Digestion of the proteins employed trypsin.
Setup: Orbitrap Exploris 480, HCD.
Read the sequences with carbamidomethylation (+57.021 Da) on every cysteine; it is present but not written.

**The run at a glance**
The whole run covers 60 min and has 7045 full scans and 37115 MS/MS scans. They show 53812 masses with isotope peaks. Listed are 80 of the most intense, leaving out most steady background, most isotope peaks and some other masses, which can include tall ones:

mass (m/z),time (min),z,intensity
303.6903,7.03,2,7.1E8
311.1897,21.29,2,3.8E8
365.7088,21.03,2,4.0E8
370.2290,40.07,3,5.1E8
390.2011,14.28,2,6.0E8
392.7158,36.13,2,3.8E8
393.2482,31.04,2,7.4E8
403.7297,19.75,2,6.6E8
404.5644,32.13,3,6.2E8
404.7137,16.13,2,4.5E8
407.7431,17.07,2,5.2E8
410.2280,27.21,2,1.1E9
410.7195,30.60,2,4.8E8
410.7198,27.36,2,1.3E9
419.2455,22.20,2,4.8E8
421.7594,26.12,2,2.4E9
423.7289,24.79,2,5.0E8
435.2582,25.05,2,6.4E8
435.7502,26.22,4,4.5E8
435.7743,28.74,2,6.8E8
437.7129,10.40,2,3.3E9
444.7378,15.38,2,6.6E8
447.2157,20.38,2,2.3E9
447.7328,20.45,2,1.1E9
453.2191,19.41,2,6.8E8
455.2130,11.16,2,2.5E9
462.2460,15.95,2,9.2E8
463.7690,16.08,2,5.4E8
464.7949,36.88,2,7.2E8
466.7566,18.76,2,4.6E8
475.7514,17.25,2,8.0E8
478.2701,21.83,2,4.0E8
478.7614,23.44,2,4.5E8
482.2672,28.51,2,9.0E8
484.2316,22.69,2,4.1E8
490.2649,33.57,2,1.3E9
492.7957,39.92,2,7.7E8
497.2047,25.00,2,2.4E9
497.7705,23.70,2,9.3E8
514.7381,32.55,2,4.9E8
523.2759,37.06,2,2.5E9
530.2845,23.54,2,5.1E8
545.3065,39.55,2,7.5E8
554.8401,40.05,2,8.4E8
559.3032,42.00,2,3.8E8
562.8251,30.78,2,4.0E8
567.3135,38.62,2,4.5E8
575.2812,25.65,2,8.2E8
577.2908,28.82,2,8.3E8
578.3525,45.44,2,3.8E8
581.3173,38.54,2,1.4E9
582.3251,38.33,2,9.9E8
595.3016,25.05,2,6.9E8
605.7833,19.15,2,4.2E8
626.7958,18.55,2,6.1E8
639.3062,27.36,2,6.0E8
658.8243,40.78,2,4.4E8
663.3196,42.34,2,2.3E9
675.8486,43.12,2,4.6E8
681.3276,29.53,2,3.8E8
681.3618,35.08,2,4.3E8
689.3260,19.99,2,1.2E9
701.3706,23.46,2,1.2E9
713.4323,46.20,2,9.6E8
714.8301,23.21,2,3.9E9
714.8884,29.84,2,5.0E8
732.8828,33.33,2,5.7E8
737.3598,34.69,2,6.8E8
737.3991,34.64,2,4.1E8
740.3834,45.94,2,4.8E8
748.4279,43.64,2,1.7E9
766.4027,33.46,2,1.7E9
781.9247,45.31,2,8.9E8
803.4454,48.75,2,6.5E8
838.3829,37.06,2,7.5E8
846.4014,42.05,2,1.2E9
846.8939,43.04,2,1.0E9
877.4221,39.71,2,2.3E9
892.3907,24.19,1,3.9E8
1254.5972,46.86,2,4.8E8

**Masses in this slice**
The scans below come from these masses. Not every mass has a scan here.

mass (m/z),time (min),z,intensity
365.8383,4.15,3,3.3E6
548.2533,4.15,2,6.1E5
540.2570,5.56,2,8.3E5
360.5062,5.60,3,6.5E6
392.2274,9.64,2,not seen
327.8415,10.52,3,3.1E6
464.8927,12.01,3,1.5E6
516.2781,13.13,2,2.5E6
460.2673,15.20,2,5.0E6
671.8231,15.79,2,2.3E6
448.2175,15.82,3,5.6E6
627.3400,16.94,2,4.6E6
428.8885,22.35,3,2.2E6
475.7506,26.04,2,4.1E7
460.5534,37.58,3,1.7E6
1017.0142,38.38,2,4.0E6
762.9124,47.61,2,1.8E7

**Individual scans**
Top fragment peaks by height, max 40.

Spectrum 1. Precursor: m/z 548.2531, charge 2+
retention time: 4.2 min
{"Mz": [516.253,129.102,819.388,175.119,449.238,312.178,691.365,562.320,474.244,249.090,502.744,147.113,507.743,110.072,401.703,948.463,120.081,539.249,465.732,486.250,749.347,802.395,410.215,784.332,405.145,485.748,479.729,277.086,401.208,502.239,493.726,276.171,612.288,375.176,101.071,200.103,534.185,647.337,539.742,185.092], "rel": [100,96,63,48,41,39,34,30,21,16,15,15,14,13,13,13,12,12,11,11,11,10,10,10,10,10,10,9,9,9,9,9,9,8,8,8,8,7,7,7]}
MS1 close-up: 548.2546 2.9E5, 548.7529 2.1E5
Candidate: M(ox)EQELHHR, 0.99
Identified fragments:
Q immonium	101.071
H immonium	110.072
y(1)+	175.119
a(2)+	249.090
b(2)+	277.086
y(2)+	312.178
y(6)-H2O++	401.208
y(6)-NH3++	401.703
b(3)+	405.145
y(6)++	410.215
y(3)+	449.238
y(7)-H2O++	465.732
p-CH4SO++	516.253
b(4)+	534.185
p-H2O++	539.249
p-NH3++	539.742
y(4)+	562.320
y(5)+	691.365
b(6)+	784.332
y(6)-NH3+	802.395
y(7)+	948.463

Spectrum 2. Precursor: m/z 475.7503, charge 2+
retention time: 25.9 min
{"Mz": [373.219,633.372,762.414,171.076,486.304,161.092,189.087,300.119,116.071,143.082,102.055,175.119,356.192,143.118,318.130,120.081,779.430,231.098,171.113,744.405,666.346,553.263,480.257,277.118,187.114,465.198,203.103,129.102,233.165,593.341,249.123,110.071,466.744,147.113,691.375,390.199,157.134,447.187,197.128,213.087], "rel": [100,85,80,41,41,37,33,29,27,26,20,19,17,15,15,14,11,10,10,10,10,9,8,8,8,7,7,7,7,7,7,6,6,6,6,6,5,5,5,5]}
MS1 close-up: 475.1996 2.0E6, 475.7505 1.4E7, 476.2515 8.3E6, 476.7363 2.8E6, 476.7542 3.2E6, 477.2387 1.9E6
Candidate: STEFIPTR, 0.99
Identified fragments:
E immonium	102.055
F immonium	120.081
a(2)+	161.092
b(2)-H2O+	171.076
y(1)+	175.119
b(2)+	189.087
TE-CO internal	203.103
TE-H2O internal	213.087
TE internal	231.098
EF-CO internal	249.123
EF internal	277.118
b(3)-H2O+	300.119
b(3)+	318.130
y(3)-NH3+	356.192
y(3)+	373.219
EFI internal	390.199
b(4)-H2O+	447.187
b(4)+	465.198
p-H2O++	466.744
y(4)+	486.304
y(5)+	633.372
y(6)-H2O+	744.405
y(6)+	762.414

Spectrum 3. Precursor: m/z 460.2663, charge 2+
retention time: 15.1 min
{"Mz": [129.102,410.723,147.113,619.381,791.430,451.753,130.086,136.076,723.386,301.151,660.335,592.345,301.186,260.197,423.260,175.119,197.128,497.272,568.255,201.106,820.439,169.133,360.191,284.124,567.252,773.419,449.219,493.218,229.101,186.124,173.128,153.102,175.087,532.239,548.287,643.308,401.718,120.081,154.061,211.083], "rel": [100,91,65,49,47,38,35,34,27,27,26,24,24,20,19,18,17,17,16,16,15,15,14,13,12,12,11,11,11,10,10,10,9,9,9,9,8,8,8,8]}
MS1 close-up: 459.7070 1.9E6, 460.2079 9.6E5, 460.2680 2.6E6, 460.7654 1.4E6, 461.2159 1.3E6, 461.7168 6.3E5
Candidate: KGDPVYLK, 0.99
Identified fragments:
y(1)-H2O+	129.102
y(1)-NH3+	130.086
Y immonium	136.076
y(1)+	147.113
PV-CO internal	169.133
b(2)+	186.124
PV internal	197.128
y(2)+	260.197
b(3)-NH3+	284.124
b(3)+	301.151
PVY internal	360.191
y(3)+	423.260
p-NH3++	451.753
b(5)+	497.272
y(5)+	619.381
b(6)-NH3+	643.308
b(6)+	660.335
b(7)+	773.419
y(7)+	791.430

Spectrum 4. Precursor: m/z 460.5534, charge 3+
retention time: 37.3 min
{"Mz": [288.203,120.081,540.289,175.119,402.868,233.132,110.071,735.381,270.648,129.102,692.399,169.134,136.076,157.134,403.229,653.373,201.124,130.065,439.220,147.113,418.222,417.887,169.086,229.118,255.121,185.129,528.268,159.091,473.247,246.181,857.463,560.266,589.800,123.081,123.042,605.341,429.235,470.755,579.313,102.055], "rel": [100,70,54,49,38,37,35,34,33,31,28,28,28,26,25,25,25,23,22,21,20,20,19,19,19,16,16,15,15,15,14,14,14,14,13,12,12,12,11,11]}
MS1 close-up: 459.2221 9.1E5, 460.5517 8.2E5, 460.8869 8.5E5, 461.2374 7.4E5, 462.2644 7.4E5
Candidate: M(ox)LDM(ox)GFIHDIR, 0.99
Identified fragments:
H immonium	110.071
F immonium	120.081
y(1)+	175.119
LD-CO internal	201.124
LD internal	229.118
a(2)+	233.132
y(4)++	270.648
y(2)+	288.203
y(3)+	403.229
y(7)++	429.235
p-CH4SO+++	439.220
y(9)-CH4SO++	528.268
y(4)+	540.289
y(9)++	560.266
y(5)+	653.373
y(7)+	857.463

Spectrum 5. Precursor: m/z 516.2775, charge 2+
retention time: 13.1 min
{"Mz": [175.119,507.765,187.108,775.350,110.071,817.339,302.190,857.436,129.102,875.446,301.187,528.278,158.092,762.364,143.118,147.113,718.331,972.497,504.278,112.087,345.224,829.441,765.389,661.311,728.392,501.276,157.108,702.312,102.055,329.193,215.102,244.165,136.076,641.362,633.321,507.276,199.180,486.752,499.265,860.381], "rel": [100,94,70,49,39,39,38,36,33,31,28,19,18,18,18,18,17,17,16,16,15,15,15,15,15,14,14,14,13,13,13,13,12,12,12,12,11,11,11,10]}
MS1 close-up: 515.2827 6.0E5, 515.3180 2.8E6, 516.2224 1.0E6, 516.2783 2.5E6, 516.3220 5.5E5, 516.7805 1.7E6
Candidate: RLELEESR, 0.80 / RLEELESR, 0.10 / RLTEEVER, 0.05
Identified fragments (best match):
E immonium	102.055
R-NH3 immonium	112.087
y(1)-H2O+	157.108
y(1)-NH3+	158.092
y(1)+	175.119
p-H2O++	507.276
p-NH3++	507.765
y(5)+	633.321
b(5)+	641.362
y(6)+	762.364
a(7)+	829.441
b(7)+	857.436
y(7)+	875.446

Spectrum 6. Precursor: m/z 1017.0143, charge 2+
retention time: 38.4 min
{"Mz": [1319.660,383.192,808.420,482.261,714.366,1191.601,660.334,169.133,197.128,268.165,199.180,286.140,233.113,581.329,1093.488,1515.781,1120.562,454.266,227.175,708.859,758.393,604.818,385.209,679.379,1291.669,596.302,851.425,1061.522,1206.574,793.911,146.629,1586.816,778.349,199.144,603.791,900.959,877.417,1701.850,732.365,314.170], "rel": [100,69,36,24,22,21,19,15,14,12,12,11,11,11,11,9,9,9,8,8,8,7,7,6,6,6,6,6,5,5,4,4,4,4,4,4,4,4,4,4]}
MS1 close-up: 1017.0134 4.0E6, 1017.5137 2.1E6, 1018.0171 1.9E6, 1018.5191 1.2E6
Candidate: IITDVHEPSQAQPVADVVD, 0.99
Identified fragments:
PV-CO internal	169.133
PV internal	197.128
VV internal	199.144
a(2)+	199.180
b(2)+	227.175
y(2)+	233.113
PVA internal	268.165
VAD internal	286.140
y(3)-H2O+	314.170
PVAD internal	383.192
VADV internal	385.209
PVADV internal	482.261
PVADVV internal	581.329
b(11)++	596.302
b(12)++	660.334
b(6)+	679.379
b(13)++	708.859
y(7)+	714.366
b(14)++	758.393
b(15)++	793.911
b(7)+	808.420
b(16)++	851.425
b(17)++	900.959
b(10)+	1120.562
b(11)+	1191.601
a(12)+	1291.669
b(12)+	1319.660
b(14)+	1515.781
b(15)+	1586.816
b(16)+	1701.850

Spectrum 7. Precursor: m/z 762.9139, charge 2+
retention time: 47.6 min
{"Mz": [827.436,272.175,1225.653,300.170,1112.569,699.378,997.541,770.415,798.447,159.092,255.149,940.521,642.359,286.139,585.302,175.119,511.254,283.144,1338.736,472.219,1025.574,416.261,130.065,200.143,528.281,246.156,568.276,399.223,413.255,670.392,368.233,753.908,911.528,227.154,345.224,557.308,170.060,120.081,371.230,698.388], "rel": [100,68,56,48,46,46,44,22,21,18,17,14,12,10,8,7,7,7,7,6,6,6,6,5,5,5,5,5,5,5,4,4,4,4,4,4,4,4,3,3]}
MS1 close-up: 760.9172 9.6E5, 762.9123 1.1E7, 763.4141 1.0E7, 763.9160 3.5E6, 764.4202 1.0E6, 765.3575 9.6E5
Candidate: WLLDGLGAGPEAVAR, 0.99
Identified fragments:
W immonium	159.092
y(1)+	175.119
y(2)+	246.156
a(2)+	272.175
LDG internal	286.139
b(2)+	300.170
y(3)+	345.224
LLDG internal	399.223
b(3)+	413.255
y(4)+	416.261
b(4)+	528.281
a(5)+	557.308
b(5)+	585.302
y(6)+	642.359
a(6)+	670.392
b(6)+	698.388
y(7)+	699.378
p-H2O++	753.908
y(8)+	770.415
y(9)+	827.436
y(10)+	940.521
y(11)+	997.541
y(12)+	1112.569
y(13)+	1225.653
y(14)+	1338.736

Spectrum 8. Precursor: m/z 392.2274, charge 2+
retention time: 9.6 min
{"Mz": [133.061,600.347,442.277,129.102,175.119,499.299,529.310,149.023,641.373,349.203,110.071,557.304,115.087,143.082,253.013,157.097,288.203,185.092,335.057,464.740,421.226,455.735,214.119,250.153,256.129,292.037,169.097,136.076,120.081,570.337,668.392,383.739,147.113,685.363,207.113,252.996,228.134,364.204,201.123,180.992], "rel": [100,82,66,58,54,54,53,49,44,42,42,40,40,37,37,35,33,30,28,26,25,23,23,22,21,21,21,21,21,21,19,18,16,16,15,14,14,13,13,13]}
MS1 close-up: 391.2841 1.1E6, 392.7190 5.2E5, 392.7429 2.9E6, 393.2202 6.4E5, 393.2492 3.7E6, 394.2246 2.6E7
Candidate: none found

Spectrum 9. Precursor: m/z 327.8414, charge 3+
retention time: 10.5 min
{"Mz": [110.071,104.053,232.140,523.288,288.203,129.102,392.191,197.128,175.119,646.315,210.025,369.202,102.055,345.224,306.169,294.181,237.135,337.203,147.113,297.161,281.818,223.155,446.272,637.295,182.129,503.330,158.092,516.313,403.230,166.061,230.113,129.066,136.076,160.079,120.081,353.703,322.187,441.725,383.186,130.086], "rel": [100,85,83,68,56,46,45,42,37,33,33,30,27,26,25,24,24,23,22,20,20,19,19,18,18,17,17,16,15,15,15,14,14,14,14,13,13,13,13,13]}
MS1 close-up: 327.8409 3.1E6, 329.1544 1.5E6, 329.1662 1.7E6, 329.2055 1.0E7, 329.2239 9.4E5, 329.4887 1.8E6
Candidate: VVHGDELGR, 0.99
Identified fragments:
E immonium	102.055
H immonium	110.071
y(1)-NH3+	158.092
y(1)+	175.119
y(2)+	232.140
y(3)+	345.224
y(7)-H2O++	383.186
y(7)++	392.191
y(8)++	441.725
b(6)+	637.295
y(6)+	646.315

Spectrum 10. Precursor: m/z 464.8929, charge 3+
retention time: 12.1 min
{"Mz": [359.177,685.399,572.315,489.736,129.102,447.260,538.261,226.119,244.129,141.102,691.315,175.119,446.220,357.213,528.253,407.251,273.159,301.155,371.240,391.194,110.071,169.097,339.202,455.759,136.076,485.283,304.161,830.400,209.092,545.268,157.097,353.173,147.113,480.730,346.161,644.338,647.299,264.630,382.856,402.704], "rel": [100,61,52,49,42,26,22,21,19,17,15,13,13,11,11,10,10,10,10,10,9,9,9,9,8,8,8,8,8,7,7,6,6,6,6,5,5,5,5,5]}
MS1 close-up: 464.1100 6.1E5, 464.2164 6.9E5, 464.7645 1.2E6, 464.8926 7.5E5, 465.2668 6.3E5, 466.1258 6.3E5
Candidate: unidentified
Part of the spectrum fits: DKLSNPVR [z=2] - y(1)+ 175.119, b(2)+ 244.129, b(3)+ 357.213, y(3)+ 371.240, y(4)+ 485.283, y(5)+ 572.315, y(6)+ 685.399

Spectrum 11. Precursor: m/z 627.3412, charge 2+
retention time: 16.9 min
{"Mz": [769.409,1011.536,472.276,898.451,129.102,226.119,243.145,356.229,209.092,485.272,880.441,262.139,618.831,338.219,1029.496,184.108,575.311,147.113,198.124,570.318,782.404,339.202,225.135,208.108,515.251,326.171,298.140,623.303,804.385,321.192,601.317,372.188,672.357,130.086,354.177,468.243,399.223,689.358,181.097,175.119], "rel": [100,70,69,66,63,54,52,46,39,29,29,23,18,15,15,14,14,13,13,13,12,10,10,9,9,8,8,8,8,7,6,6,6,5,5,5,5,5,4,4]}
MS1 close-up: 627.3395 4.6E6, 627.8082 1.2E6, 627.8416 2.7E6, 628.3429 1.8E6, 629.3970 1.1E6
Candidate: NKIEPAEPIDK, 0.99
Identified fragments:
y(1)-H2O+	129.102
y(1)-NH3+	130.086
y(1)+	147.113
b(2)-H2O+	225.135
b(2)-NH3+	226.119
b(2)+	243.145
y(2)+	262.139
EPA internal	298.140
PID internal	326.171
b(3)-H2O+	338.219
b(3)-NH3+	339.202
b(3)+	356.229
b(4)-NH3+	468.243
y(4)+	472.276
b(4)+	485.272
y(10)++	570.318
y(5)+	601.317
p-NH3++	618.831
PAEPID internal	623.303
y(6)+	672.357
y(7)+	769.409
b(7)+	782.404
y(8)-H2O+	880.441
y(8)+	898.451
y(9)+	1011.536

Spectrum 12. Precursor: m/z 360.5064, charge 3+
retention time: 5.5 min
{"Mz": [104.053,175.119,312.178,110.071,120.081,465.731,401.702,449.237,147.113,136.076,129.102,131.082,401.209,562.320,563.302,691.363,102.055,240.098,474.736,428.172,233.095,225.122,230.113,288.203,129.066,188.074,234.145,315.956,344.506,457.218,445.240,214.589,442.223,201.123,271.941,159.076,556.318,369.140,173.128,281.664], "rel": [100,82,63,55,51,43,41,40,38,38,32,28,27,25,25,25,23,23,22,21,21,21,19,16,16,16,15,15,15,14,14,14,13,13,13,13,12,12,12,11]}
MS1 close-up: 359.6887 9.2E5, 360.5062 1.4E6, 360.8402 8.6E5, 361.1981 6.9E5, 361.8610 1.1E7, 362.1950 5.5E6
Compared with scan 1, this peptide measures about 15.99 Da lighter. Recurring here: that scan's y(1)+, y(2)+, y(3)+, y(4)+ and y(5)+.
Candidate: MEQELHHR, 0.99
Identified fragments:
E immonium	102.055
M immonium	104.053
H immonium	110.071
y(1)+	175.119
y(3)++	225.122
a(2)+	233.095
y(4)++	281.664
y(2)+	312.178
y(6)-H2O++	401.209
y(6)-NH3++	401.702
y(3)+	449.237
y(7)-H2O++	465.731
y(7)++	474.736
y(4)+	562.320
y(5)+	691.363

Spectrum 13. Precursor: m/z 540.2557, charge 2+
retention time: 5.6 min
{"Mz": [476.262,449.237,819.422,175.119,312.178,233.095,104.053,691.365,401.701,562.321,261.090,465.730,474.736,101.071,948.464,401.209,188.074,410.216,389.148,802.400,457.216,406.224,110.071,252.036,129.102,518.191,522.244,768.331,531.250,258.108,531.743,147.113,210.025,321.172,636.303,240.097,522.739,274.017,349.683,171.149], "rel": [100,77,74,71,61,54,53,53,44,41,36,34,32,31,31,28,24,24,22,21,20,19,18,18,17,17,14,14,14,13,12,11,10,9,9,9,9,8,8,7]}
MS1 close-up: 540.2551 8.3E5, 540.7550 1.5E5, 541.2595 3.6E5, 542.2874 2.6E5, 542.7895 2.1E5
The same neutral mass as scan 12, in a different charge state and at about the same time. Recurring here: that scan's y(1)+, y(2)+, y(3)+, y(4)+, y(5)+ and y(7)++.
Candidate: MEQELHHR, 0.99
Identified fragments:
Q immonium	101.071
M immonium	104.053
H immonium	110.071
y(1)+	175.119
a(2)+	233.095
EQ-H2O internal	240.097
EQ internal	258.108
b(2)+	261.090
y(2)+	312.178
b(3)+	389.148
y(6)-H2O++	401.209
y(6)-NH3++	401.701
y(6)++	410.216
y(3)+	449.237
y(7)-H2O++	465.730
y(7)++	474.736
b(4)+	518.191
p-H2O++	531.250
p-NH3++	531.743
y(4)+	562.321
y(5)+	691.365
b(6)+	768.331
y(6)-NH3+	802.400
y(6)+	819.422
y(7)+	948.464

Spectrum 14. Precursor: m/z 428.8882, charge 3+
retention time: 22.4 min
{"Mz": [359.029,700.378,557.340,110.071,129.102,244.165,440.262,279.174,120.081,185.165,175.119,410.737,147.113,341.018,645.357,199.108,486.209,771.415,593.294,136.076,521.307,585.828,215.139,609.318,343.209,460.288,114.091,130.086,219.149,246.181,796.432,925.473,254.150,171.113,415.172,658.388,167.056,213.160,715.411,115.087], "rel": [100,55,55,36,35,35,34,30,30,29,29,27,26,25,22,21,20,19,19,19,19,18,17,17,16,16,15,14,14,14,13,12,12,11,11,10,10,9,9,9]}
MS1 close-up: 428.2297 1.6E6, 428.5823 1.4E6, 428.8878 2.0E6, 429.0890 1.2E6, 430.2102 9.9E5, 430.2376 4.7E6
Candidate: VGGYHAPYPPAR, 0.99
Identified fragments:
H immonium	110.071
a(2)+	129.102
Y immonium	136.076
y(1)+	175.119
y(3)+	343.209
GGYH internal	415.172
y(4)+	440.262
y(11)++	593.294
y(6)+	700.378
y(7)+	771.415

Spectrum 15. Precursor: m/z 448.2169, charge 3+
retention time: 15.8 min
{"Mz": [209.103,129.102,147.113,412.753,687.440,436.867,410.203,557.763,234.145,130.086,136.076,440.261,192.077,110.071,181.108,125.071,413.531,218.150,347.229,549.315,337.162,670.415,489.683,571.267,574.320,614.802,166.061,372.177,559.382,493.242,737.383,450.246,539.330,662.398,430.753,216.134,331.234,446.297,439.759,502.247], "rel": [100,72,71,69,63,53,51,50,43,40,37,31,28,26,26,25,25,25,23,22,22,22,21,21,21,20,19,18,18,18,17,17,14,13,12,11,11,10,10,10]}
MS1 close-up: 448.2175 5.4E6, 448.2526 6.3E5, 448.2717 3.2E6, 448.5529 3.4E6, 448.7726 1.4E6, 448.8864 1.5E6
Candidate: NPQEHYNELAK, 0.99
Identified fragments:
H immonium	110.071
y(1)-H2O+	129.102
y(1)-NH3+	130.086
Y immonium	136.076
y(1)+	147.113
y(2)+	218.150
y(3)+	331.234
y(10)+++	410.203
y(8)-H2O++	493.242
y(8)++	502.247
y(9)-NH3++	557.763
y(5)+	574.320
y(10)++	614.802
y(6)+	737.383

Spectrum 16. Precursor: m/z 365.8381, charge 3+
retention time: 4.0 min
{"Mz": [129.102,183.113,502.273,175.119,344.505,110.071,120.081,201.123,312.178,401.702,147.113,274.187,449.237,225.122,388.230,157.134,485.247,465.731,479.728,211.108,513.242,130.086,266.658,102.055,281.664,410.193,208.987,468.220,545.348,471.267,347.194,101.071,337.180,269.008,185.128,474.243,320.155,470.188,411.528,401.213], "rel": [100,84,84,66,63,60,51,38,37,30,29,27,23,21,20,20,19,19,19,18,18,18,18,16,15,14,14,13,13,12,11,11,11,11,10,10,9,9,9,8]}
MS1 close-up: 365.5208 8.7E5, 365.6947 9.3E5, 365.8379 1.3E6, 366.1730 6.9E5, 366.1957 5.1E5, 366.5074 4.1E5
The same neutral mass as scan 1, at another charge and at about the same time. Shared peaks include that scan's y(1)+, y(2)+ and y(3)+.
Candidate: M(ox)EQELHHR, 0.98
Identified fragments:
Q immonium	101.071
E immonium	102.055
H immonium	110.071
y(1)+	175.119
y(3)++	225.122
y(4)++	281.664
y(2)+	312.178
y(5)-H2O++	337.180
p-CH4SO+++	344.505
y(6)-H2O++	401.213
y(6)-NH3++	401.702
y(3)+	449.237
y(7)-H2O++	465.731
b(4)-CH4SO+	470.188

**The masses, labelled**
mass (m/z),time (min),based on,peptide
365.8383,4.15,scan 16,M(ox)EQELHHR
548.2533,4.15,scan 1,M(ox)EQELHHR
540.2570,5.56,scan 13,MEQELHHR
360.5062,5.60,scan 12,MEQELHHR
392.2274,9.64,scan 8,unknown
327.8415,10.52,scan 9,VVHGDELGR
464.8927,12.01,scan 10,unknown
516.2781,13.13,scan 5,RLELEESR (uncertain)
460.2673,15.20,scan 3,KGDPVYLK
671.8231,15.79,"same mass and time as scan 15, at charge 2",NPQEHYNELAK
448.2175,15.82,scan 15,NPQEHYNELAK
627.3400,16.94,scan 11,NKIEPAEPIDK
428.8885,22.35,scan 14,VGGYHAPYPPAR
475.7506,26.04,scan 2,STEFIPTR
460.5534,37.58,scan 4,M(ox)LDM(ox)GFIHDIR
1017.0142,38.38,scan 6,IITDVHEPSQAQPVADVVD
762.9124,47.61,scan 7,WLLDGLGAGPEAVAR